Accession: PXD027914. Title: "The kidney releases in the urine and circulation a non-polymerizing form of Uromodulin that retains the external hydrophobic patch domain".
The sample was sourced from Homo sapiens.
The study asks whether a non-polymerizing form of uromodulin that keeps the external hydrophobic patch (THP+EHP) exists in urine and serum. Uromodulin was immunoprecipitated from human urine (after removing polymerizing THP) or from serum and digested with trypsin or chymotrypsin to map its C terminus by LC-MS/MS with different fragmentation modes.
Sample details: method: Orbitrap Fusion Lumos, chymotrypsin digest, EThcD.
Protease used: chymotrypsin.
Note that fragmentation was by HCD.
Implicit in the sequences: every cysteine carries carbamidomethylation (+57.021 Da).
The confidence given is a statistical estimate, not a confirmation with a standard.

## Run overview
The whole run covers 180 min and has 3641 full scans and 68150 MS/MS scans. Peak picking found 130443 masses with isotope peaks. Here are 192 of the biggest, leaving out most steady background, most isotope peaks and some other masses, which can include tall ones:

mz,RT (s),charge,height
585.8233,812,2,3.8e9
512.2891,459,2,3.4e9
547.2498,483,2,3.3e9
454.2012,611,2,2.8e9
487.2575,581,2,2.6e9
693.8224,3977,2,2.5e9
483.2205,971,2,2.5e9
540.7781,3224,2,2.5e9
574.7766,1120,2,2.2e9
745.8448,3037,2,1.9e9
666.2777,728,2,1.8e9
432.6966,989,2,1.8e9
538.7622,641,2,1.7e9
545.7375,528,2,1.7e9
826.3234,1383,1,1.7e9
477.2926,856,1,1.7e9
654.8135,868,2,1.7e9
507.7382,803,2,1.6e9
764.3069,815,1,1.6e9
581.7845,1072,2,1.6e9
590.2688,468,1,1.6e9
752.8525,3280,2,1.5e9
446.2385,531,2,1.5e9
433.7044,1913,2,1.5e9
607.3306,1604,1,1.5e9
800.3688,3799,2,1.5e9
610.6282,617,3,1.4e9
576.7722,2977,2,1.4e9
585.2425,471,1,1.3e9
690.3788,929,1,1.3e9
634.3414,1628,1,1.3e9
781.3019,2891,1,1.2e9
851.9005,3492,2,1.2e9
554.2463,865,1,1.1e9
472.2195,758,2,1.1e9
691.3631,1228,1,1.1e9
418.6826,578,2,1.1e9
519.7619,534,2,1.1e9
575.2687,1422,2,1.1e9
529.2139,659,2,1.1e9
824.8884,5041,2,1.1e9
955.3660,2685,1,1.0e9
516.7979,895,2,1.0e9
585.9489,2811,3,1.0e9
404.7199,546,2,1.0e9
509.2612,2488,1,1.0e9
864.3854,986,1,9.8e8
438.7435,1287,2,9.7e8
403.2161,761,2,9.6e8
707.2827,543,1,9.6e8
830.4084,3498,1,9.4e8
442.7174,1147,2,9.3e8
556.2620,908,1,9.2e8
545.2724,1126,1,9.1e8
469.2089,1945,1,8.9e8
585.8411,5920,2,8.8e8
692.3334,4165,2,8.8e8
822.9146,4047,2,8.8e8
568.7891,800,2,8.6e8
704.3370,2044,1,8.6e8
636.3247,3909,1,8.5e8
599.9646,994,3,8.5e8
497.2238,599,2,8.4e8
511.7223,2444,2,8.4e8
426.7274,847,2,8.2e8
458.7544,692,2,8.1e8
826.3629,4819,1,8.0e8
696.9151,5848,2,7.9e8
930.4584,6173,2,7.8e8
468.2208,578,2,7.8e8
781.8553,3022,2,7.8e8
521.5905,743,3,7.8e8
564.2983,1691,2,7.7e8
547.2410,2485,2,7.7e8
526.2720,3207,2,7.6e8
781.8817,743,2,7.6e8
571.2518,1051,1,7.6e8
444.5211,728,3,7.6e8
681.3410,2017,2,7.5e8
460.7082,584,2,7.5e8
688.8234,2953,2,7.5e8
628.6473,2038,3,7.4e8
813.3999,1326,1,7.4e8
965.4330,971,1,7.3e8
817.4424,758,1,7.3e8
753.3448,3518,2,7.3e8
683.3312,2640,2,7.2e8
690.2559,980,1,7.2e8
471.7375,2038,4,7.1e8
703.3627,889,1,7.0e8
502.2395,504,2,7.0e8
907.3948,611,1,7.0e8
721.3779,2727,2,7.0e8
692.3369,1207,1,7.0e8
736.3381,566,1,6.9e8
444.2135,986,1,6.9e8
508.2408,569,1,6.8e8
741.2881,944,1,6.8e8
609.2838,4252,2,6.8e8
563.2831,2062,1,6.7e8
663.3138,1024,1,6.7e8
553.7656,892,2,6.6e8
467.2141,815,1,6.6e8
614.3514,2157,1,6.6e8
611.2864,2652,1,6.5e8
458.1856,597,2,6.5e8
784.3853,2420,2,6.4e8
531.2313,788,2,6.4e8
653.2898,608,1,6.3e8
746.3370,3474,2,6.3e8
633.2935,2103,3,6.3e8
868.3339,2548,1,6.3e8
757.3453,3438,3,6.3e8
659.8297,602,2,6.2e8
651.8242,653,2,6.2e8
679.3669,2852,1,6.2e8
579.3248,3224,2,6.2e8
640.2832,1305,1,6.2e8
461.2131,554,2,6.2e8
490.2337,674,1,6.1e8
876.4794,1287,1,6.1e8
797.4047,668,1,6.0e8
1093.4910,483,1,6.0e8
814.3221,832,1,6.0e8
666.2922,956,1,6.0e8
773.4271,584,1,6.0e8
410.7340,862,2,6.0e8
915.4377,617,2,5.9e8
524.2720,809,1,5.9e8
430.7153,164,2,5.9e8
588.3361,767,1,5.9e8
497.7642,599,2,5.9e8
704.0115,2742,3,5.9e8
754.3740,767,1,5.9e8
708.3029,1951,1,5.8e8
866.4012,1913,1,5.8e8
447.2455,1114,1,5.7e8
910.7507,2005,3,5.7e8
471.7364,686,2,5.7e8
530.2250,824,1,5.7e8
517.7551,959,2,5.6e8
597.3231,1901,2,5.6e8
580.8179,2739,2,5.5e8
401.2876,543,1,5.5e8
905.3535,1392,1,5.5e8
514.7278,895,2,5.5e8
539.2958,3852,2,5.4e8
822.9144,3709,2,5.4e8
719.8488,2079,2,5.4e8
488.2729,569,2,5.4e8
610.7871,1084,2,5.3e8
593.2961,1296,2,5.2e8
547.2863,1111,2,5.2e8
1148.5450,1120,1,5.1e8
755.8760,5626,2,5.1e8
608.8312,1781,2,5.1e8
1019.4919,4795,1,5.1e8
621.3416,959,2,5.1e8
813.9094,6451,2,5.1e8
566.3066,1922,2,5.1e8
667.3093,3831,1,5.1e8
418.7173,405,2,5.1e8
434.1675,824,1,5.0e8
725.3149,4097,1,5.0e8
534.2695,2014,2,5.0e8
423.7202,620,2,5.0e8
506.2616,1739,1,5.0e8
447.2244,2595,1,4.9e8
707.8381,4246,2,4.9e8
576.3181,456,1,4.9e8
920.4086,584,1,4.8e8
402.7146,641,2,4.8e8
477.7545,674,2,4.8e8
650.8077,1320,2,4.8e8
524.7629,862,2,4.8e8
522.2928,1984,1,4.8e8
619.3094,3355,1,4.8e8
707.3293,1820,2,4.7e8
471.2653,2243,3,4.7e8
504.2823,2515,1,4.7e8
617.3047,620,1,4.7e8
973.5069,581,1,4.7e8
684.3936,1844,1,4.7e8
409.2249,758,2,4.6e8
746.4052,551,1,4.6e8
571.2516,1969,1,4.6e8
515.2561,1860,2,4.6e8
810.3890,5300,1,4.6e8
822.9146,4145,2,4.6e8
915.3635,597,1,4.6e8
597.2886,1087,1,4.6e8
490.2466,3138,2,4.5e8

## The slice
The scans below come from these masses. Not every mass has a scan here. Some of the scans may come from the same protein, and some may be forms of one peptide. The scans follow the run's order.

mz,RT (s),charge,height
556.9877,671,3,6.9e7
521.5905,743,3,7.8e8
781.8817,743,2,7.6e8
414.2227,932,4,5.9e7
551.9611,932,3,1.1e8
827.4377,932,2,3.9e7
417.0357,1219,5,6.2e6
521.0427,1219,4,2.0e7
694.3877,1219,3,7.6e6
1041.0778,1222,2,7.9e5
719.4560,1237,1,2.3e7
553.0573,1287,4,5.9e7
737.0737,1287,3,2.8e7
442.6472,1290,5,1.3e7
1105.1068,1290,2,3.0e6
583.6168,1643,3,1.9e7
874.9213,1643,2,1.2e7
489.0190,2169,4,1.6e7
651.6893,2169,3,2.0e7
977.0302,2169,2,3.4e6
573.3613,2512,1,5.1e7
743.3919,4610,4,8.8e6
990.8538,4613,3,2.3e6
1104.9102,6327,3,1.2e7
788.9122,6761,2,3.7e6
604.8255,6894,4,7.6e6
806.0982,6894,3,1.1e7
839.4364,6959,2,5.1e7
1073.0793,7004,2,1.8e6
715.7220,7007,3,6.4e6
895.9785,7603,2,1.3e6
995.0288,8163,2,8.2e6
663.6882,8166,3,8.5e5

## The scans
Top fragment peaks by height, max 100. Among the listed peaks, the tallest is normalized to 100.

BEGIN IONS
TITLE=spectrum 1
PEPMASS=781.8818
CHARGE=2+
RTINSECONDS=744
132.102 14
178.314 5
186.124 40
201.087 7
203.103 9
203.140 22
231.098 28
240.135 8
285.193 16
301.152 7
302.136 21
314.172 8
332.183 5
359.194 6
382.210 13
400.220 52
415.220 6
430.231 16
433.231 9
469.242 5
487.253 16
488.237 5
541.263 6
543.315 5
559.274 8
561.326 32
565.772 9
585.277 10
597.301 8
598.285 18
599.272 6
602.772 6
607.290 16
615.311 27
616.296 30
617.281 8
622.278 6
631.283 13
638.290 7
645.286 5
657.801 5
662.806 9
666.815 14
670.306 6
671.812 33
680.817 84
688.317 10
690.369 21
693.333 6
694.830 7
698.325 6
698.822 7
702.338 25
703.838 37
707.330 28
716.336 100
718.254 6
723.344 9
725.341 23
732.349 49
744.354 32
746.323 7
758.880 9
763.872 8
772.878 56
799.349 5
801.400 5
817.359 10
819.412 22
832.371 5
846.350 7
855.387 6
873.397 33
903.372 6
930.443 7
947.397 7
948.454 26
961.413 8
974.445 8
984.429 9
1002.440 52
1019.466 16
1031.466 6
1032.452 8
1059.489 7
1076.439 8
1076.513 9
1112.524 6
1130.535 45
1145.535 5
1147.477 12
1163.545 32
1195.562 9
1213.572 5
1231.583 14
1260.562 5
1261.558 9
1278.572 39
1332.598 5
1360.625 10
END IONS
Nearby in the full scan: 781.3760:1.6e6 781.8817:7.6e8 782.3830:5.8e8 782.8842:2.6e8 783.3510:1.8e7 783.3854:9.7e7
Interpretation: VGKDSQEEEKTEAL (secure, 99%)
From: Gelsolin (GSN, P06396)
Fragment assignments:
y1 +L: 132.102
y2 +A: 203.140
y3 +E: 332.183
y4 +T: 433.231
y5 +K: 561.326
y6 +E: 690.369
y7 +E: 819.412
y8 +E: 948.454
y9 +Q: 1076.513
y10 +S: 1163.545
y11 +D: 1278.572
y12++ +K: 703.838
y13++ +G: 732.349
b3 +VGK: 285.193
b4 +D: 400.220
b5 +S: 487.253
b6 +Q: 615.311
b7 +E: 744.354
b8 +E: 873.397
b9 +E: 1002.440
b10 +K: 1130.535
b10++: 565.772
b11 +T: 1231.583
b11++: 616.296
b12 +E: 1360.625
b12++: 680.817
b13++ +A: 716.336
y3-H2O: 314.172
y4-H2O: 415.220
y5-H2O: 543.315
y7-H2O: 801.400
y8-H2O: 930.443
y9-NH3: 1059.489
y10-H2O: 1145.535
y11-H2O: 1260.562
y11-NH3: 1261.558
y11-NH3++: 631.283
y12-H2O++: 694.830
y13-H2O++: 723.344
b4-H2O: 382.210
b5-H2O: 469.242
b6-H2O: 597.301
b6-NH3: 598.285
b8-H2O: 855.387
b9-H2O: 984.429
b10-H2O: 1112.524
b11-H2O: 1213.572
b11-H2O++: 607.290
b12-H2O++: 671.812
b13-H2O++: 707.330
a9: 974.445
prec-H2O++: 772.878
internal-GK: 186.124
internal-EA: 201.087
internal-TE-CO: 203.103
internal-TE: 231.098
internal-GKD: 301.152
internal-TEA: 302.136
internal-EKT: 359.194
internal-KTEA: 430.231
internal-EEKT: 488.237

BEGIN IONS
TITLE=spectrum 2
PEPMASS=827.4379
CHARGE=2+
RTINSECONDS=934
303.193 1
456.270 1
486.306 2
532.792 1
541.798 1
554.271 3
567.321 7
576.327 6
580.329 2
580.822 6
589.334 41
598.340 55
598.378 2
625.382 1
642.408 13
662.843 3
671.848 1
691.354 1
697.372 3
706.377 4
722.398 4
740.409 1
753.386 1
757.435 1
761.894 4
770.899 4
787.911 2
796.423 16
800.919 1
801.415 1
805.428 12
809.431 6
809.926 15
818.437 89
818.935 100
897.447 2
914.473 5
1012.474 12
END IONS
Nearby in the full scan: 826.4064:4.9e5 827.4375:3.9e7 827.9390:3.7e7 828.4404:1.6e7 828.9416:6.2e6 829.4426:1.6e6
Interpretation: IETDPANRDRRTPI (secure, 99%)
From: Gelsolin (GSN, P06396)
Fragment assignments:
y4: 486.306
y5 +R: 642.408
y6 +D: 757.435
y10++: 598.340
y12++ +TD: 706.377
y13++ +E: 770.899
b8: 897.447
b9 +D: 1012.474
b11++ +RR: 662.843
b13++ +TP: 761.894
y5-NH3: 625.382
y6-NH3: 740.409
y10-H2O++: 589.334
y12-H2O++: 697.372
b13-NH3++: 753.386
prec-H2O++: 818.437
prec-NH3++: 818.935
internal-PANRD: 554.271

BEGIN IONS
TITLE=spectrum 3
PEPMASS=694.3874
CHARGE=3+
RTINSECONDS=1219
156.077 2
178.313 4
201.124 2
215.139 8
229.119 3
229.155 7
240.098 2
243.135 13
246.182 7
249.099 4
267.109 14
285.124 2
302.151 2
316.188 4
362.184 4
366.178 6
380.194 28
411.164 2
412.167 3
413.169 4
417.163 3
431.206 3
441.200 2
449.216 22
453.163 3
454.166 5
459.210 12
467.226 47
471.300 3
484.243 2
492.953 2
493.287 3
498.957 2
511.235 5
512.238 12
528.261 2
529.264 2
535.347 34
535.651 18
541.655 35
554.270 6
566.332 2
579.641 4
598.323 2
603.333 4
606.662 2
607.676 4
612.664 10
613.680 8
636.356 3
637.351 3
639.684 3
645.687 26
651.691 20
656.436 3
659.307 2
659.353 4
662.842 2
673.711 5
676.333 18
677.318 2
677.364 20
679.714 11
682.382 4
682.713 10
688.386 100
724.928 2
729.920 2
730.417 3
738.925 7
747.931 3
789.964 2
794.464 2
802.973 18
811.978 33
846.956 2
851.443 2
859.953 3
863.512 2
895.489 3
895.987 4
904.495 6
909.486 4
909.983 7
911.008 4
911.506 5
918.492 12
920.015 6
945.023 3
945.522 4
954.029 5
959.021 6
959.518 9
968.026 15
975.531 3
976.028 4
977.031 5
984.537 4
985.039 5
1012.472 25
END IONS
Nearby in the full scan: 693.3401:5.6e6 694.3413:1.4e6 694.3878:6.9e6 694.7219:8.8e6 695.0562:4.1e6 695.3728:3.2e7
Relative to scan 2, the neutral mass is about 427.28 Da heavier. The peaks in common include scan 2's b9 and b11++. Moved by the same mass, divided by the ion's charge: that scan's y10++ to 811.978 (y14++ here), y12++ to 920.015 (y16++ here), y13++ to 984.537 (y17++ here).
Interpretation: IETDPANRDRRTPITVVK (probable, 90%)
From: Gelsolin (GSN, P06396)
Fragment assignments:
y2 +VK: 246.182
y6: 656.436
y9++ +RRT: 535.347
y14++: 811.978
y16++ +TD: 920.015
y16+++: 613.680
y17++ +E: 984.537
b2 +IE: 243.135
b4 +TD: 459.210
b9: 1012.472
b11++ +RR: 662.842
b16++: 918.492
b17++ +V: 968.026
y2-NH3: 229.155
y14-H2O++: 802.973
y16-H2O++: 911.008
y16-NH3++: 911.506
y17-H2O++: 975.531
y17-NH3++: 976.028
b4-H2O: 441.200
b15-H2O++: 859.953
b16-H2O++: 909.486
b16-NH3++: 909.983
b17-H2O++: 959.021
b17-NH3++: 959.518
a2: 215.139
a3: 316.188
prec-H2O+++: 688.386
internal-TV: 201.124
internal-PANRD: 554.270
y17++ isotope: 985.039

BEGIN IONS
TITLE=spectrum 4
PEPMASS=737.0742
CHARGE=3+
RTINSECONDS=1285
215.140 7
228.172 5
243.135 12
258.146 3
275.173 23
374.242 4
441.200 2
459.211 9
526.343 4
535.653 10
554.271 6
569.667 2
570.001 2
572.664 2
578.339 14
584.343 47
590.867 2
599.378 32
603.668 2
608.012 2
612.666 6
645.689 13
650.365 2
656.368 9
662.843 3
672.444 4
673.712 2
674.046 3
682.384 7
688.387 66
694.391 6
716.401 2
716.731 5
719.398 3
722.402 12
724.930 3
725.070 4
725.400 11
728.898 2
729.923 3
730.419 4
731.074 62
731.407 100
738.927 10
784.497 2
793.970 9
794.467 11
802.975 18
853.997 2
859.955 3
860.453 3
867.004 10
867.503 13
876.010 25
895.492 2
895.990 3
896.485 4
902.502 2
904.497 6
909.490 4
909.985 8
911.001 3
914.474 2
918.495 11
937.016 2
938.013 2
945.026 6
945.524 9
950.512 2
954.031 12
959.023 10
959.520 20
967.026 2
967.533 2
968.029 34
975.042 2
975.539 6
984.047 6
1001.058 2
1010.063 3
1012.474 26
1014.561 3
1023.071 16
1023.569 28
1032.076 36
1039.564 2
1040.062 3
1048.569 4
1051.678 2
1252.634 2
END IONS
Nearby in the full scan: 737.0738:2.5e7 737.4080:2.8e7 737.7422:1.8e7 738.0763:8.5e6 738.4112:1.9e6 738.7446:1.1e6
Against scan 3, this peptide measures about 128.06 Da heavier. Shared peaks include scan 3's b2, b4, b9, b11++, b16++ and b17++. Shifted by that mass, divided by the ion's charge: scan 3's y2 to 374.242 (y3 here), y6 to 784.497 (y7 here), y9++ to 599.378 (y10++ here), y14++ to 876.010 (y15++ here), y16++ to 984.047 (y17++ here).
Interpretation: IETDPANRDRRTPITVVKQ (secure, 99%)
From: Gelsolin (GSN, P06396)
Fragment assignments:
y2 +KQ: 275.173
y3 +V: 374.242
y7: 784.497
y10++ +RRT: 599.378
y15++: 876.010
y17++ +TD: 984.047
y17+++: 656.368
y18++ +E: 1048.569
b2 +IE: 243.135
b4 +TD: 459.211
b9: 1012.474
b11++ +RR: 662.843
b16++: 918.495
b17++ +V: 968.029
b18++ +K: 1032.076
y2-NH3: 258.146
y10-NH3++: 590.867
y15-H2O++: 867.004
y15-NH3++: 867.503
y17-H2O++: 975.042
y17-NH3++: 975.539
y18-H2O++: 1039.564
y18-NH3++: 1040.062
b4-H2O: 441.200
b15-H2O++: 859.955
b15-NH3++: 860.453
b16-H2O++: 909.490
b16-NH3++: 909.985
b17-H2O++: 959.023
b17-NH3++: 959.520
b18-H2O++: 1023.071
b18-NH3++: 1023.569
a2: 215.140
prec-H2O+++: 731.074
prec-NH3+++: 731.407
internal-VK: 228.172
internal-PANRD: 554.271
internal-RDRR: 584.343

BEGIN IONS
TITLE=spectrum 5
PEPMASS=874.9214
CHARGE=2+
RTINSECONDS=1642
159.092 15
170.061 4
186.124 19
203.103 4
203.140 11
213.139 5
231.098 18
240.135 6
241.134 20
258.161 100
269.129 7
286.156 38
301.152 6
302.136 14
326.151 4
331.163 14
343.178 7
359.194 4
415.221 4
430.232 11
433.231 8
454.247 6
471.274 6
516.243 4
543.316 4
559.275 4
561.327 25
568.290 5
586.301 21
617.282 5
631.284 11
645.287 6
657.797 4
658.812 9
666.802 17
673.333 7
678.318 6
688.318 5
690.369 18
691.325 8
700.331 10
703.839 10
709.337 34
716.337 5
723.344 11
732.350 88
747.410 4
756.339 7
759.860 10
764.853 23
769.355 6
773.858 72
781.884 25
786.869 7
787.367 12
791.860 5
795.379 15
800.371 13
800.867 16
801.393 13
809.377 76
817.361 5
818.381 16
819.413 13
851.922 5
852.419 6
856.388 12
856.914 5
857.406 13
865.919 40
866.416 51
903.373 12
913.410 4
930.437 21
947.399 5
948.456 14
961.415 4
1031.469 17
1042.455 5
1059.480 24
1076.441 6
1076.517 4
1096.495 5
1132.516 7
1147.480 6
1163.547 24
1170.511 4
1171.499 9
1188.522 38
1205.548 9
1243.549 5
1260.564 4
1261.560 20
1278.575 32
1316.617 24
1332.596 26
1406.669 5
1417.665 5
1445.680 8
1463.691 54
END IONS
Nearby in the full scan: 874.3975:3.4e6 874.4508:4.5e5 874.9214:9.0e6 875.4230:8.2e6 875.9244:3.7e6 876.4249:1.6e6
Compared with scan 1, this peptide measures about 186.08 Da heavier. Recurring here: that scan's y6, y7, y8, y9, y10, y11, y12++ and y13++. Shifted by that mass: that scan's b3 to 471.274 (b4 here), b4 to 586.301 (b5 here), b5 to 673.333 (b6 here), b6 to 801.393 (b7 here), b7 to 930.437 (b8 here).
Interpretation: WVGKDSQEEEKTEAL (secure, 99%)
From: Gelsolin (GSN, P06396)
Fragment assignments:
y2 +AL: 203.140
y4 +TE: 433.231
y5 +K: 561.327
y6 +E: 690.369
y7 +E: 819.413
y8 +E: 948.456
y9 +Q: 1076.517
y10 +S: 1163.547
y11 +D: 1278.575
y12 +K: 1406.669
y12++: 703.839
y13 +G: 1463.691
y13++: 732.350
y14++ +V: 781.884
b2 +WV: 286.156
b3 +G: 343.178
b4 +K: 471.274
b5 +D: 586.301
b6 +S: 673.333
b7 +Q: 801.393
b8 +E: 930.437
b9 +E: 1059.480
b10 +E: 1188.522
b11 +K: 1316.617
b11++: 658.812
b12 +T: 1417.665
b12++: 709.337
b13++ +E: 773.858
b14++ +A: 809.377
y4-H2O: 415.221
y5-H2O: 543.316
y11-H2O: 1260.564
y11-NH3: 1261.560
y11-NH3++: 631.284
y13-H2O: 1445.680
y13-H2O++: 723.344
b4-NH3: 454.247
b5-H2O: 568.290
b8-NH3: 913.410
b9-NH3: 1042.455
b10-H2O: 1170.511
b10-NH3: 1171.499
b12-H2O++: 700.331
b13-H2O++: 764.853
b14-H2O++: 800.371
b14-NH3++: 800.867
a2: 258.161
prec-H2O++: 865.919
prec-NH3++: 866.416
internal-GK: 186.124
internal-TE-CO: 203.103
internal-TE: 231.098
internal-GKD: 301.152
internal-TEA: 302.136
internal-KDS: 331.163
internal-EKT: 359.194
internal-KTEA: 430.232
Imm-W: 159.092

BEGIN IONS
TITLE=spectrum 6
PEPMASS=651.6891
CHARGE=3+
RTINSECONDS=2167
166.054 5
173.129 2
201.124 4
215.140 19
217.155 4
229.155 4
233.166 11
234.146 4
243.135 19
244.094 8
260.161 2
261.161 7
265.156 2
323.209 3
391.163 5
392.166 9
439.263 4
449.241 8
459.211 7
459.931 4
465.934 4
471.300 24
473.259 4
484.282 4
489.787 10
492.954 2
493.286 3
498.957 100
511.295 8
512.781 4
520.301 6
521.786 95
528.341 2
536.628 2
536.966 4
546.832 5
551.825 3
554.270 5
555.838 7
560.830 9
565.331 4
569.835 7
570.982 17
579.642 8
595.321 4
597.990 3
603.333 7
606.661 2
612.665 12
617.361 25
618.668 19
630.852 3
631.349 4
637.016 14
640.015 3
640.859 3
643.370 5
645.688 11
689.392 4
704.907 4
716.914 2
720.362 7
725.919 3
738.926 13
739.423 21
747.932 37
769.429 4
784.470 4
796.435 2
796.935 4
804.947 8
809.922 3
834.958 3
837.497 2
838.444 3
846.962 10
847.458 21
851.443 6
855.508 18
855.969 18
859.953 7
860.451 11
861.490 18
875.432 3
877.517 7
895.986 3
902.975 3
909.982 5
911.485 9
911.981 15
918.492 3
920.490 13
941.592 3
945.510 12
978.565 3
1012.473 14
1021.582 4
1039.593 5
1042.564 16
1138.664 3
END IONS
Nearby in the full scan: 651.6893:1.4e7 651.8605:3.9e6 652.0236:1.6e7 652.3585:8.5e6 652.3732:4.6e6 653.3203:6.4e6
Relative to scan 3, this peptide measures about 128.09 Da lighter. Shared peaks include that scan's b2, b4, b9 and b16++. Moved by the same mass, divided by the ion's charge: that scan's y6 to 528.341 (y5 here), y9++ to 471.300 (y8++ here), y14++ to 747.932 (y13++ here), y16++ to 855.969 (y15++ here), y16+++ to 570.982 (y15+++ here).
Interpretation: IETDPANRDRRTPITVV (probable, 90%)
From: Gelsolin (GSN, P06396)
Fragment assignments:
y2 +VV: 217.155
y5 +PIT: 528.341
y8 +RRT: 941.592
y8++: 471.300
y13++: 747.932
y15++ +TD: 855.969
y15+++: 570.982
y16++ +E: 920.490
b2 +IE: 243.135
b4 +TD: 459.211
b9: 1012.473
b16++: 918.492
y9-NH3: 1039.593
y9-NH3++: 520.301
y13-H2O++: 738.926
y13-NH3++: 739.423
y14-H2O++: 796.435
y14-NH3++: 796.935
y15-H2O++: 846.962
y15-NH3++: 847.458
y16-H2O++: 911.485
y16-NH3++: 911.981
b14-NH3++: 809.922
b15-H2O++: 859.953
b15-NH3++: 860.451
b16-NH3++: 909.982
a2: 215.140
prec-H2O+++: 645.688
internal-PANRD: 554.270

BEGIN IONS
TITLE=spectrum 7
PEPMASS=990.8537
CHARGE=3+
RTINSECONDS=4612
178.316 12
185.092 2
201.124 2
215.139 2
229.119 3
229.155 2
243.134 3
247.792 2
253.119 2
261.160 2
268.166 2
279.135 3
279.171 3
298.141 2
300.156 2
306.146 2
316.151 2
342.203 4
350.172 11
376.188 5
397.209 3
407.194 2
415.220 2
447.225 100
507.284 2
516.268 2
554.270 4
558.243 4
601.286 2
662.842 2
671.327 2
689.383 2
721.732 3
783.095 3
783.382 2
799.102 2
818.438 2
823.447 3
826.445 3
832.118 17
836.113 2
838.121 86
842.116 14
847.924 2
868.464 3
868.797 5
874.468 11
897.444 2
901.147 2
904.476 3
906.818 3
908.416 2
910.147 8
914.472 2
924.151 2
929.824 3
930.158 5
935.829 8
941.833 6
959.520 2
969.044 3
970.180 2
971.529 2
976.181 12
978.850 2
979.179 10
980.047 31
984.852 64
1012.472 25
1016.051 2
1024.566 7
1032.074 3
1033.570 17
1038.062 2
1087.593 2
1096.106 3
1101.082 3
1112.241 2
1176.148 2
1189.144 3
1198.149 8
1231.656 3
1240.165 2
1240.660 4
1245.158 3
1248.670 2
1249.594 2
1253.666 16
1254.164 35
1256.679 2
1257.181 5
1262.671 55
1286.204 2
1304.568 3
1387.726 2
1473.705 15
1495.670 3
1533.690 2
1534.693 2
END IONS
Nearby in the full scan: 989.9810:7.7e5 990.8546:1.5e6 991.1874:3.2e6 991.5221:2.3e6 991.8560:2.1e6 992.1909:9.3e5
Compared with scan 4, this peptide measures about 761.34 Da heavier. The peaks in common include scan 4's b2, b9, b11++ and b18++. Shifted by that mass, divided by the ion's charge: scan 4's y10++ to 980.047 (y17++ here), y15++ to 1256.679 (y22++ here), y17+++ to 910.147 (y24+++ here).
Interpretation: IETDPANRDRRTPITVVKQGFEPPSF (probable, 90%)
From: Gelsolin (GSN, P06396)
Fragment assignments:
y2 +SF: 253.119
y3 +P: 350.172
y4 +P: 447.225
y8: 908.416
y17++: 980.047
y22++: 1256.679
y24+++ +TD: 910.147
b2 +IE: 243.134
b8: 897.444
b9 +D: 1012.472
b11++ +RR: 662.842
b14++ +TPI: 818.438
b18++: 1032.074
b19++ +Q: 1096.106
b21++ +GF: 1198.149
b22++ +E: 1262.671
y17-NH3++: 971.529
b17-NH3++: 959.520
b19-NH3++: 1087.593
b21-H2O++: 1189.144
b22-H2O++: 1253.666
b22-NH3++: 1254.164
a2: 215.139
prec-H2O+++: 984.852
internal-PS: 185.092
internal-TV: 201.124
internal-PANRD: 554.270
y22++ isotope: 1257.181

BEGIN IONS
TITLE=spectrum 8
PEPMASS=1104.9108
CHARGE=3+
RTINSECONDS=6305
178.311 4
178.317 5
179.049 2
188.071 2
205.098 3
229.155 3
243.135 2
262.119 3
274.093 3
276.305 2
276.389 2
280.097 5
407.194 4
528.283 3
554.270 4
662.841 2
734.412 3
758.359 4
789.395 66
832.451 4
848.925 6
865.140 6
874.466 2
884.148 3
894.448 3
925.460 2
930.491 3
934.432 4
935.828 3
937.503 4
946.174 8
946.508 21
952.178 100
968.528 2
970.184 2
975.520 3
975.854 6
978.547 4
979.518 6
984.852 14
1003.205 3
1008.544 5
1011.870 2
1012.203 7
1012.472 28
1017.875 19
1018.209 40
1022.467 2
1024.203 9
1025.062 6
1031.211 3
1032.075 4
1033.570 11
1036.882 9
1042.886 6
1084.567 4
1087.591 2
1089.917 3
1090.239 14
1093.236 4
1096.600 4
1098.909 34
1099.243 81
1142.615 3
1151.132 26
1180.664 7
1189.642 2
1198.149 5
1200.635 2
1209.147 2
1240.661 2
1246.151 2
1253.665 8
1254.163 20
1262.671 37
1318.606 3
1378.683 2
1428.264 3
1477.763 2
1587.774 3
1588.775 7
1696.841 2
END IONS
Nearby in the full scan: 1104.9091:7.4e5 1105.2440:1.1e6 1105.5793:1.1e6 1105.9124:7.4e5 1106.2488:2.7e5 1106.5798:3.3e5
Compared with scan 7, the neutral mass is about 342.17 Da heavier. The peaks in common include that scan's b2, b9, b11++, b18++, b21++ and b22++. Shifted by that mass, divided by the ion's charge: scan 7's y4 to 789.395 (y7 here), y17++ to 1151.132 (y20++ here), y24+++ to 1024.203 (y27+++ here).
Interpretation: IETDPANRDRRTPITVVKQGFEPPSFVGW (probable, 90%)
From: Gelsolin (GSN, P06396)
Fragment assignments:
y1 +W: 205.098
y2 +G: 262.119
y7: 789.395
y12: 1378.683
y13 +V: 1477.763
y20++: 1151.132
y27+++: 1024.203
b2 +IE: 243.135
b9: 1012.472
b11++ +RR: 662.841
b18++: 1032.075
b21++ +QGF: 1198.149
b22++ +E: 1262.671
y20-NH3++: 1142.615
b19-NH3++: 1087.591
b21-NH3++: 1189.642
b22-H2O++: 1253.665
b22-NH3++: 1254.163
prec-H2O+++: 1098.909
prec-NH3+++: 1099.243
internal-PPSFV: 528.283
internal-PANRD: 554.270

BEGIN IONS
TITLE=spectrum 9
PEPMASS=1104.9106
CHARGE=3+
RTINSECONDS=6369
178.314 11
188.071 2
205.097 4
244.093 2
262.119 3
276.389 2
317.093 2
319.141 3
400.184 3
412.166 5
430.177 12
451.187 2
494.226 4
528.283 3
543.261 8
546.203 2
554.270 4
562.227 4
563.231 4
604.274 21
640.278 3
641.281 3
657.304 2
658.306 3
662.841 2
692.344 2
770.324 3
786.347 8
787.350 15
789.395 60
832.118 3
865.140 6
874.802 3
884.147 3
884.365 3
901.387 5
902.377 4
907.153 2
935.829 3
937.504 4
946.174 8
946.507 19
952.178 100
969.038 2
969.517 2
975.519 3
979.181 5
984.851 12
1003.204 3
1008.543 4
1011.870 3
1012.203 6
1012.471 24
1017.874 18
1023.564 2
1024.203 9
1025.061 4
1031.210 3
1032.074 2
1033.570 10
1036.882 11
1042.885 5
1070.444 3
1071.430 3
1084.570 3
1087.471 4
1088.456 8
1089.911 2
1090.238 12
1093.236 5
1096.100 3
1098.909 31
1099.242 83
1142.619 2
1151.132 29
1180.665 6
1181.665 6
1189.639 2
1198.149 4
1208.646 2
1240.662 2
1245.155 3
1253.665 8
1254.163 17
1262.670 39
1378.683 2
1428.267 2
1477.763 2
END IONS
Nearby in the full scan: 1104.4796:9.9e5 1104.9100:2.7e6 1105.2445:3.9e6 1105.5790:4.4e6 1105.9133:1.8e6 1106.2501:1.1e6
The same precursor as scan 8. The peaks in common include scan 8's b22++, y1, y2, y7, y12, y13, y20++ and y27+++.
Interpretation: IETDPANRDRRTPITVVKQGFEPPSFVGW (probable, 90%)
From: Gelsolin (GSN, P06396)
Fragment assignments:
y1 +W: 205.097
y2 +G: 262.119
y6: 692.344
y7 +P: 789.395
y12: 1378.683
y13 +V: 1477.763
y20++: 1151.132
y21++ +D: 1208.646
y27+++: 1024.203
b9: 1012.471
b11++ +RR: 662.841
b18++: 1032.074
b19++ +Q: 1096.100
b21++ +GF: 1198.149
b22++ +E: 1262.670
y20-NH3++: 1142.619
b18-NH3++: 1023.564
b21-NH3++: 1189.639
b22-H2O++: 1253.665
b22-NH3++: 1254.163
prec-H2O+++: 1098.909
prec-NH3+++: 1099.242
internal-PPSFV: 528.283
internal-PANRD: 554.270

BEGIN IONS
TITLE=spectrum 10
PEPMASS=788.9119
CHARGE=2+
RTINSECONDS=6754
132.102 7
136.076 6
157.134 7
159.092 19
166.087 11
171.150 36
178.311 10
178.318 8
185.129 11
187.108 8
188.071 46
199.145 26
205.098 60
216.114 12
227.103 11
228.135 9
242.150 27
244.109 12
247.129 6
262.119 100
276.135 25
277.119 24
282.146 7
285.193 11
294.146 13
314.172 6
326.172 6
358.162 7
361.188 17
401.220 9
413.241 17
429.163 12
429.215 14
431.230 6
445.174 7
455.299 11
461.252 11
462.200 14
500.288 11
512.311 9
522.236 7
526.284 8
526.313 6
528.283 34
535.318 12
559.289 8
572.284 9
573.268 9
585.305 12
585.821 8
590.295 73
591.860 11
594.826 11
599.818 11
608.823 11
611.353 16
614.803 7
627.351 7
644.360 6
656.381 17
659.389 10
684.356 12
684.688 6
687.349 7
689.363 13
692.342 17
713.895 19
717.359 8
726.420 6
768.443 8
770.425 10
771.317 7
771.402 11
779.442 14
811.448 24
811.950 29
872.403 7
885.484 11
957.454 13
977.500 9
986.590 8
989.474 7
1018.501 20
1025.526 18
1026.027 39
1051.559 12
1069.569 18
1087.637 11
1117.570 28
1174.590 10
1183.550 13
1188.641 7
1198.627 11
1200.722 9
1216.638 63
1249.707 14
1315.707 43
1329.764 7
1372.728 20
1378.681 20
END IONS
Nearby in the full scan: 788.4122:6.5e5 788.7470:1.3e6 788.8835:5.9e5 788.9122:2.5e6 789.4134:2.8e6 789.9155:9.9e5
Compared with scan 9, the neutral mass is about 1735.90 Da lighter. Recurring here: scan 9's y1, y2, y6 and y12.
Interpretation: VVKQGFEPPSFVGW (secure, 99%)
From: Gelsolin (GSN, P06396)
Fragment assignments:
y1 +W: 205.098
y2 +G: 262.119
y3 +V: 361.188
y6 +PSF: 692.342
y12: 1378.681
b2 +VV: 199.145
b4 +KQ: 455.299
b6 +GF: 659.389
b8 +EP: 885.484
b10 +PS: 1069.569
b11 +F: 1216.638
b11++: 608.823
b12 +V: 1315.707
b13 +G: 1372.728
y2-H2O: 244.109
b7-H2O: 770.425
b7-NH3: 771.402
b10-H2O: 1051.559
b10-H2O++: 526.284
b11-H2O: 1198.627
b11-H2O++: 599.818
a2: 171.150
a11: 1188.641
internal-PPS: 282.146
internal-PPSF: 429.215
internal-PSFV: 431.230
internal-KQGF: 461.252
internal-QGFE: 462.200
internal-PPSFV: 528.283
internal-PPSFVG: 585.305
Imm-W: 159.092

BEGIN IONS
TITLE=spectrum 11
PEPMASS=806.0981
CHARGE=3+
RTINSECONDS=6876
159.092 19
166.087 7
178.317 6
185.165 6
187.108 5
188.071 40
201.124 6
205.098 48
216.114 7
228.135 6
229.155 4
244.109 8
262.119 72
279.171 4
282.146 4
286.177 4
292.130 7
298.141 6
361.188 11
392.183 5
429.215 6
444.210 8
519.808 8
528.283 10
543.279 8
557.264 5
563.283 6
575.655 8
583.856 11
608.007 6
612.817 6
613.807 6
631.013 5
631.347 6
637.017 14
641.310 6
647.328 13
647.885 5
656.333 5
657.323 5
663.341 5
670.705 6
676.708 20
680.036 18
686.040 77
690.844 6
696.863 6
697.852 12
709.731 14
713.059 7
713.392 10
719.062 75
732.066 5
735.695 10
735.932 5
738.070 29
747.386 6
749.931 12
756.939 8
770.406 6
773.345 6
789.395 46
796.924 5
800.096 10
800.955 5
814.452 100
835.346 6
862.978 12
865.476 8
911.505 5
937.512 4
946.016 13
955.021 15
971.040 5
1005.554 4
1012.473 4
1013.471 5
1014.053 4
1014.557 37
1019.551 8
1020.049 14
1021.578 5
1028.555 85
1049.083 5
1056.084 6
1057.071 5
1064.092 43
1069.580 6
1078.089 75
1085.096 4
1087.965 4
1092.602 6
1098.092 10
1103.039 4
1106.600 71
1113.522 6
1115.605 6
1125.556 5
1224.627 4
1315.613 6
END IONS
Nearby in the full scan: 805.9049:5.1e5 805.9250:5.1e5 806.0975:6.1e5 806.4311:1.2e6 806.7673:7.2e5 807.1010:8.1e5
Against scan 10, this peptide measures about 839.46 Da heavier. Recurring here: that scan's y1, y2 and y3. Shifted by that mass, divided by the ion's charge: scan 10's b11++ to 1028.555 (b18++ here).
Interpretation: DRRTPITVVKQGFEPPSFVGW (secure, 99%)
From: Gelsolin (GSN, P06396)
Fragment assignments:
y1 +W: 205.098
y2 +G: 262.119
y3 +V: 361.188
y7: 789.395
b9++: 519.808
b10++ +K: 583.856
b11++ +Q: 647.885
b13++ +GF: 749.931
b14++ +E: 814.452
b15++ +P: 862.978
b16++ +P: 911.505
b17++ +S: 955.021
b18++ +F: 1028.555
b19++ +V: 1078.089
b20++ +G: 1106.600
y2-H2O: 244.109
b9-NH3: 1021.578
b17-H2O++: 946.016
b18-H2O++: 1019.551
b18-NH3++: 1020.049
b19-NH3++: 1069.580
b20-NH3++: 1098.092
prec-H2O+++: 800.096
internal-TV: 201.124
internal-PPS: 282.146
internal-PPSF: 429.215
internal-PPSFV: 528.283
Imm-W: 159.092

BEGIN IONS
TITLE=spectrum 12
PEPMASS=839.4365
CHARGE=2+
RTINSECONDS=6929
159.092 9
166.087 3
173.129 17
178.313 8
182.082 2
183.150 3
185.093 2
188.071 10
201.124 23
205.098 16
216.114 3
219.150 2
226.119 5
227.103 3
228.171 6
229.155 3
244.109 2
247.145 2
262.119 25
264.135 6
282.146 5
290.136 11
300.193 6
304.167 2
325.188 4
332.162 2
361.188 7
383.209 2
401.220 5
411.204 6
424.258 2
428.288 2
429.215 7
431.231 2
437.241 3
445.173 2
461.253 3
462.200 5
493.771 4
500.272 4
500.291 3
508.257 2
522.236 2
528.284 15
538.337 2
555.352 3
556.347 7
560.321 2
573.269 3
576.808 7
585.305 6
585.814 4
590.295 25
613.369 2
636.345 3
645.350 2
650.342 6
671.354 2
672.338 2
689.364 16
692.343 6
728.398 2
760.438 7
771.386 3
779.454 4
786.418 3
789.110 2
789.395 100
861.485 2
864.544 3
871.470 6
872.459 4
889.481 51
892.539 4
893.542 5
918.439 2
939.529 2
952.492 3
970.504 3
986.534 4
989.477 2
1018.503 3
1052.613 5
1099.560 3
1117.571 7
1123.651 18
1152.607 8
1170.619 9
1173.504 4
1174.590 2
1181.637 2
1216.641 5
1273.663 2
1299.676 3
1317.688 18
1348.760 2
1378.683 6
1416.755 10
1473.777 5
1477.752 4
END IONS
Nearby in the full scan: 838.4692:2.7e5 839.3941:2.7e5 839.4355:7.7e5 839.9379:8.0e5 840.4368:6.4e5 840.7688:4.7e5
Compared with scan 10, this peptide measures about 101.05 Da heavier. The peaks in common include scan 10's y1, y2, y3, y6 and y12. Moved by the same mass: scan 10's b2 to 300.193 (b3 here), b4 to 556.347 (b5 here), b6 to 760.438 (b7 here), b8 to 986.534 (b9 here), b10 to 1170.619 (b11 here).
Interpretation: TVVKQGFEPPSFVGW (secure, 99%)
From: Gelsolin (GSN, P06396)
Fragment assignments:
y1 +W: 205.098
y2 +G: 262.119
y3 +V: 361.188
y4 +F: 508.257
y6 +PS: 692.343
y7 +P: 789.395
y8 +E: 918.439
y12: 1378.683
y13 +V: 1477.752
b2 +TV: 201.124
b3 +V: 300.193
b4 +K: 428.288
b5 +Q: 556.347
b6 +G: 613.369
b7 +F: 760.438
b8 +E: 889.481
b9 +P: 986.534
b9++: 493.771
b11 +PS: 1170.619
b11++: 585.814
b12 +F: 1317.688
b13 +V: 1416.755
b14 +G: 1473.777
y2-H2O: 244.109
y7-H2O: 771.386
b5-H2O: 538.337
b8-H2O: 871.470
b8-NH3: 872.459
b11-H2O: 1152.607
b11-H2O++: 576.808
b12-H2O: 1299.676
b12-H2O++: 650.342
a2: 173.129
a8: 861.485
internal-PS: 185.093
internal-FV-CO: 219.150
internal-EP: 227.103
internal-VK: 228.171
internal-FV: 247.145
internal-PPS-H2O: 264.135
internal-PPS: 282.146
internal-FVG: 304.167
internal-PSF: 332.162
internal-PPSF: 429.215
internal-PSFV: 431.231
internal-KQGF: 461.253
internal-QGFE: 462.200
internal-PPSFV: 528.284
internal-PPSFVG: 585.305
Imm-W: 159.092

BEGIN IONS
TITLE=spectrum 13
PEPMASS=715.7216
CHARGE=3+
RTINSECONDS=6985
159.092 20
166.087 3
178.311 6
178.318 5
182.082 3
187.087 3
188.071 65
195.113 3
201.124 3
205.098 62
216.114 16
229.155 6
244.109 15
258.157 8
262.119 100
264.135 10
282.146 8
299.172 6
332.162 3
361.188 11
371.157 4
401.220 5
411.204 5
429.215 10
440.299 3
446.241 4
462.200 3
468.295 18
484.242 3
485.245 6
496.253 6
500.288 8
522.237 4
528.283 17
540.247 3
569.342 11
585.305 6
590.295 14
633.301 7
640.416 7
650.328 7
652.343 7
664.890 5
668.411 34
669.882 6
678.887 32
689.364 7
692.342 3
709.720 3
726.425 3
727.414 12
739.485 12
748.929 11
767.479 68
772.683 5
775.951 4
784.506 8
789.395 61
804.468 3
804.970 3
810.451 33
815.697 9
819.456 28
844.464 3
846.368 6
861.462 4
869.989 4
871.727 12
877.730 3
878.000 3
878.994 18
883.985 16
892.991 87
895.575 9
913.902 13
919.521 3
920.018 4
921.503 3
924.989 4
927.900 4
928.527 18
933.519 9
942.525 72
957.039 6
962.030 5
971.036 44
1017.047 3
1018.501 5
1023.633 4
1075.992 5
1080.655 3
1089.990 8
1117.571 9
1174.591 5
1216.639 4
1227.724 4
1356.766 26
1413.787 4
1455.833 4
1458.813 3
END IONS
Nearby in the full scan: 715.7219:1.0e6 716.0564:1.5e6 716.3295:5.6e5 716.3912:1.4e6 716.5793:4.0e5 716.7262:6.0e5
Compared with scan 11, the neutral mass is about 271.13 Da lighter. Shared peaks include scan 11's y1, y2, y3 and y7. Moved by the same mass, divided by the ion's charge: that scan's b14++ to 678.887 (b12++ here), b15++ to 727.414 (b13++ here), b17++ to 819.456 (b15++ here), b18++ to 892.991 (b16++ here), b19++ to 942.525 (b17++ here).
Interpretation: RTPITVVKQGFEPPSFVGW (secure, 99%)
From: Gelsolin (GSN, P06396)
Fragment assignments:
y1 +W: 205.098
y2 +G: 262.119
y3 +V: 361.188
y6 +PSF: 692.342
y7 +P: 789.395
b2 +RT: 258.157
b4 +PI: 468.295
b5 +T: 569.342
b6 +V: 668.411
b7 +V: 767.479
b8 +K: 895.575
b9 +Q: 1023.633
b10 +G: 1080.655
b11 +F: 1227.724
b12 +E: 1356.766
b12++: 678.887
b13++ +P: 727.414
b15++ +PS: 819.456
b16++ +F: 892.991
b17++ +V: 942.525
b18++ +G: 971.036
y1-H2O: 187.087
y2-H2O: 244.109
b12-H2O++: 669.882
b15-H2O++: 810.451
b16-H2O++: 883.985
b17-H2O++: 933.519
b18-H2O++: 962.030
a4: 440.299
a6: 640.416
a7: 739.485
prec-H2O+++: 709.720
internal-PP: 195.113
internal-TV: 201.124
internal-PPS-H2O: 264.135
internal-PPS: 282.146
internal-PSF: 332.162
internal-PPSF: 429.215
internal-QGFE: 462.200
internal-PPSFV: 528.283
internal-PPSFVG: 585.305
Imm-W: 159.092

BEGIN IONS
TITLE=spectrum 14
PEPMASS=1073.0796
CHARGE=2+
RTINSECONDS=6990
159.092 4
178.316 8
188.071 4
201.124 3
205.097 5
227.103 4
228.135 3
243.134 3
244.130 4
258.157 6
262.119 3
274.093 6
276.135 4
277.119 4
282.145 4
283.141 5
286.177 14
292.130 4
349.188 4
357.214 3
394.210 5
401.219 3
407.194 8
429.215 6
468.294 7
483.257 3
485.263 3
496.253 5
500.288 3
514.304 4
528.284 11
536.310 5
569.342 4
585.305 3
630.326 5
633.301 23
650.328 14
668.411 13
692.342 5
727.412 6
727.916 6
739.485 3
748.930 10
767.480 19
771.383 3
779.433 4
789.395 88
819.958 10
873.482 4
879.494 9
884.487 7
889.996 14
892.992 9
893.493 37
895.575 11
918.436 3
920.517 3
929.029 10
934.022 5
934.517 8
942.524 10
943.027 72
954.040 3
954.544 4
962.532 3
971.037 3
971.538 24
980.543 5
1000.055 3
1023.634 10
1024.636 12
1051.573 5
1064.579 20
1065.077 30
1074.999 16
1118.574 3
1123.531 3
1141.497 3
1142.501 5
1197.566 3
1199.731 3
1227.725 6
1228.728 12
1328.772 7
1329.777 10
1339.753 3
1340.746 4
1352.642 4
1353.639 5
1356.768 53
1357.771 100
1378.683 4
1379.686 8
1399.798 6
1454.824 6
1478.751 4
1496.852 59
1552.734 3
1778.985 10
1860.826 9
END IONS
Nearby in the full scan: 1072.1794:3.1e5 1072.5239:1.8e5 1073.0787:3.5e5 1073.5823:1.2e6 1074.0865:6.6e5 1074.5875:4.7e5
The same neutral mass as scan 13, at another charge and at about the same time. The peaks in common include that scan's b13++, b16++, b17++, b18++, y1, y2, y6 and y7.
Interpretation: RTPITVVKQGFEPPSFVGW (secure, 99%)
From: Gelsolin (GSN, P06396)
Fragment assignments:
y1 +W: 205.097
y2 +G: 262.119
y6: 692.342
y7 +P: 789.395
y8 +E: 918.436
y12: 1378.683
b2 +RT: 258.157
b4 +PI: 468.294
b5 +T: 569.342
b6 +V: 668.411
b7 +V: 767.480
b8 +K: 895.575
b9 +Q: 1023.634
b11 +GF: 1227.725
b12 +E: 1356.768
b13++ +P: 727.412
b16++ +PSF: 892.992
b17++ +V: 942.524
b18++ +G: 971.037
y7-H2O: 771.383
a7: 739.485
a11: 1199.731
a12: 1328.772
internal-PPS: 282.145
internal-PPSF: 429.215
internal-PPSFV: 528.284
internal-PPSFVG: 585.305
Imm-W: 159.092
b13++ isotope: 727.916
b9 isotope: 1024.636
a12 isotope: 1329.777

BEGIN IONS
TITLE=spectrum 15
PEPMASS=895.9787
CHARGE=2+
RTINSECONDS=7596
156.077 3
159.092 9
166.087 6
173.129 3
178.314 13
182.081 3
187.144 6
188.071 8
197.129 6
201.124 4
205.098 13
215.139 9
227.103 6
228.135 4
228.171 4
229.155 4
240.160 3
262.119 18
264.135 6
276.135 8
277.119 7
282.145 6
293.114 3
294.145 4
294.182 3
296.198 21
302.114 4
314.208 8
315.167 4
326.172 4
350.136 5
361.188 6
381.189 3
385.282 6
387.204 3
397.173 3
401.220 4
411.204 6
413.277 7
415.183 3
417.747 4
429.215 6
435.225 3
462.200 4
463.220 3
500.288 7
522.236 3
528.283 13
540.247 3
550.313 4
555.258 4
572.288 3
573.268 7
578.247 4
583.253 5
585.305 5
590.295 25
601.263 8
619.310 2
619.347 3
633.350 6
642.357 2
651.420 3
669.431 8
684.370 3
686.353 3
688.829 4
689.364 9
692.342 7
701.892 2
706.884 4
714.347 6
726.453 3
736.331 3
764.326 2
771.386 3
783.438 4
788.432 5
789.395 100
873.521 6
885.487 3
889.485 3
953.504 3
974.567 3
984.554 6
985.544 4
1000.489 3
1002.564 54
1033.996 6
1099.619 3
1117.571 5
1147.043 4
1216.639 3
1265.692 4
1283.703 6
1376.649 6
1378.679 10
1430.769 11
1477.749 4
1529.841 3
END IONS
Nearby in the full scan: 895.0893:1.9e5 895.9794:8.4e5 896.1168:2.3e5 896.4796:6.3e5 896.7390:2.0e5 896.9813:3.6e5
Relative to scan 12, the neutral mass is about 113.08 Da heavier. The peaks in common include scan 12's y1, y2, y3, y6, y7, y12 and y13. Shifted by that mass: that scan's b2 to 314.208 (b3 here), b3 to 413.277 (b4 here), b5 to 669.431 (b6 here), b6 to 726.453 (b7 here), b7 to 873.521 (b8 here).
Interpretation: ITVVKQGFEPPSFVGW (secure, 99%)
From: Gelsolin (GSN, P06396)
Fragment assignments:
y1 +W: 205.098
y2 +G: 262.119
y3 +V: 361.188
y6 +PSF: 692.342
y7 +P: 789.395
y12: 1378.679
y13 +V: 1477.749
b2 +IT: 215.139
b3 +V: 314.208
b4 +V: 413.277
b6 +KQ: 669.431
b7 +G: 726.453
b8 +F: 873.521
b9 +E: 1002.564
b10 +P: 1099.619
b10++: 550.313
b12 +PS: 1283.703
b12++: 642.357
b13 +F: 1430.769
b14 +V: 1529.841
y7-H2O: 771.386
b2-H2O: 197.129
b3-H2O: 296.198
b6-H2O: 651.420
b9-H2O: 984.554
b9-NH3: 985.544
b12-H2O: 1265.692
b12-H2O++: 633.350
b13-H2O++: 706.884
a2: 187.144
a4: 385.282
a9: 974.567
internal-TV-CO: 173.129
internal-TV: 201.124
internal-EP: 227.103
internal-VK: 228.171
internal-PPS-H2O: 264.135
internal-FE: 277.119
internal-PPS: 282.145
internal-PPSF: 429.215
internal-QGFE: 462.200
internal-PPSFV: 528.283
internal-PPSFVG: 585.305
Imm-W: 159.092

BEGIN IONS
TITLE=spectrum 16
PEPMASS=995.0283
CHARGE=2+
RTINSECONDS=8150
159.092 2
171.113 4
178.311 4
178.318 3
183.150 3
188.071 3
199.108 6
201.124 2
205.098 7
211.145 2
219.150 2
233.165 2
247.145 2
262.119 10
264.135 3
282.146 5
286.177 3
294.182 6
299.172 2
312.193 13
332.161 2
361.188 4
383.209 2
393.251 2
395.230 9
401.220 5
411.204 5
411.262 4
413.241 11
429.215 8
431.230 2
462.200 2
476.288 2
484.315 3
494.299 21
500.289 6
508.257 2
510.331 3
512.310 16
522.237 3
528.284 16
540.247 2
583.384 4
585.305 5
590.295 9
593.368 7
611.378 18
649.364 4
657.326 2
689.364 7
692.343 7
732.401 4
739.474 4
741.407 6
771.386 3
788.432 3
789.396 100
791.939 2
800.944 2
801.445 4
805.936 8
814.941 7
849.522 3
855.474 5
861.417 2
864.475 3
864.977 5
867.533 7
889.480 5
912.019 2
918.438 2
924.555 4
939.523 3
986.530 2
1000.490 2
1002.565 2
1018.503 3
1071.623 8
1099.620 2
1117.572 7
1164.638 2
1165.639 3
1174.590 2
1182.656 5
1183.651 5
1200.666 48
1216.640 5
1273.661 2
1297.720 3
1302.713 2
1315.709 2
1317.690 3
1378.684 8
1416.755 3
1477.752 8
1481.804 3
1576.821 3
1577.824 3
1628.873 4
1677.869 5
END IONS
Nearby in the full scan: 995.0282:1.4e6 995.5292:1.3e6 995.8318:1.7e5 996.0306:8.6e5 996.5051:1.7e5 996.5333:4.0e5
Compared with scan 13, the neutral mass is about 156.10 Da lighter. The peaks in common include scan 13's y1, y2, y3, y6 and y7. Moved by the same mass: scan 13's b4 to 312.193 (b3 here), b5 to 413.241 (b4 here), b6 to 512.310 (b5 here), b7 to 611.378 (b6 here), b8 to 739.474 (b7 here).
Interpretation: TPITVVKQGFEPPSFVGW (secure, 99%)
From: Gelsolin (GSN, P06396)
Fragment assignments:
y1 +W: 205.098
y2 +G: 262.119
y3 +V: 361.188
y4 +F: 508.257
y6 +PS: 692.343
y7 +P: 789.396
y8 +E: 918.438
y12: 1378.684
y13 +V: 1477.752
y14 +V: 1576.821
y15 +T: 1677.869
b2 +TP: 199.108
b3 +I: 312.193
b4 +T: 413.241
b5 +V: 512.310
b6 +V: 611.378
b7 +K: 739.474
b8 +Q: 867.533
b9 +G: 924.555
b10 +F: 1071.623
b11 +E: 1200.666
b12 +P: 1297.720
b12++: 649.364
b14 +PS: 1481.804
b14++: 741.407
b15 +F: 1628.873
b15++: 814.941
b16++ +V: 864.475
y7-H2O: 771.386
b3-H2O: 294.182
b4-H2O: 395.230
b5-H2O: 494.299
b6-H2O: 593.368
b8-H2O: 849.522
b11-H2O: 1182.656
b14-H2O++: 732.401
b15-H2O++: 805.936
b16-H2O++: 855.474
a2: 171.113
a5: 484.315
a6: 583.384
internal-PI-CO: 183.150
internal-TV: 201.124
internal-PI: 211.145
internal-FV-CO: 219.150
internal-FV: 247.145
internal-PPS-H2O: 264.135
internal-PPS: 282.146
internal-PSF: 332.161
internal-PITV: 411.262
internal-PPSF: 429.215
internal-PSFV: 431.230
internal-QGFE: 462.200
internal-PITVV: 510.331
internal-PPSFV: 528.284
internal-PPSFVG: 585.305
Imm-W: 159.092
b16++ isotope: 864.977
b11-H2O isotope: 1183.651
y14 isotope: 1577.824

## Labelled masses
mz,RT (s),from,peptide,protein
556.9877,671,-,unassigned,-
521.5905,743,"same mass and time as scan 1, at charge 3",VGKDSQEEEKTEAL,GSN
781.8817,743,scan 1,VGKDSQEEEKTEAL,GSN
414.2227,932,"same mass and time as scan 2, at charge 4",IETDPANRDRRTPI,GSN
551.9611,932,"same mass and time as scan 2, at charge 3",IETDPANRDRRTPI,GSN
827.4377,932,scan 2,IETDPANRDRRTPI,GSN
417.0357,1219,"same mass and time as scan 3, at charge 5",IETDPANRDRRTPITVVK,GSN
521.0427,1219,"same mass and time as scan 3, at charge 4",IETDPANRDRRTPITVVK,GSN
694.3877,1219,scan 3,IETDPANRDRRTPITVVK,GSN
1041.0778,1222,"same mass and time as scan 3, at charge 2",IETDPANRDRRTPITVVK,GSN
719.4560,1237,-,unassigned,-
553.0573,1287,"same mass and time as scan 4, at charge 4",IETDPANRDRRTPITVVKQ,GSN
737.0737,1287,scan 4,IETDPANRDRRTPITVVKQ,GSN
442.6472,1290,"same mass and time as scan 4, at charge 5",IETDPANRDRRTPITVVKQ,GSN
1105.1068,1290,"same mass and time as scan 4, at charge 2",IETDPANRDRRTPITVVKQ,GSN
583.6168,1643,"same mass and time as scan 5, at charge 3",WVGKDSQEEEKTEAL,GSN
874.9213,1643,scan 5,WVGKDSQEEEKTEAL,GSN
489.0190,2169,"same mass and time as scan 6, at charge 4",IETDPANRDRRTPITVV,GSN
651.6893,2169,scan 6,IETDPANRDRRTPITVV,GSN
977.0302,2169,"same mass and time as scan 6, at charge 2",IETDPANRDRRTPITVV,GSN
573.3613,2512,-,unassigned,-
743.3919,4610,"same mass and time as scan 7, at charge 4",IETDPANRDRRTPITVVKQGFEPPSF,GSN
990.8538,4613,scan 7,IETDPANRDRRTPITVVKQGFEPPSF,GSN
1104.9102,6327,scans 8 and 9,IETDPANRDRRTPITVVKQGFEPPSFVGW,GSN
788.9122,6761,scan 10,VVKQGFEPPSFVGW,GSN
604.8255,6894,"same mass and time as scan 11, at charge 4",DRRTPITVVKQGFEPPSFVGW,GSN
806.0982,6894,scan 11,DRRTPITVVKQGFEPPSFVGW,GSN
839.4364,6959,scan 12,TVVKQGFEPPSFVGW,GSN
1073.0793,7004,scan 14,RTPITVVKQGFEPPSFVGW,GSN
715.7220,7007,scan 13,RTPITVVKQGFEPPSFVGW,GSN
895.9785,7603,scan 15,ITVVKQGFEPPSFVGW,GSN
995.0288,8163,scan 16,TPITVVKQGFEPPSFVGW,GSN
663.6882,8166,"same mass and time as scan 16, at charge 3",TPITVVKQGFEPPSFVGW,GSN

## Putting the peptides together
- Scans 1, 2, 3, 4, 5, 6, 7, 8, 9, 10, 11, 12, 13, 14, 15 and 16: 14 peptides of Gelsolin (GSN, P06396). These scans cover residues 710-724 and 731-759 of its 782 residues.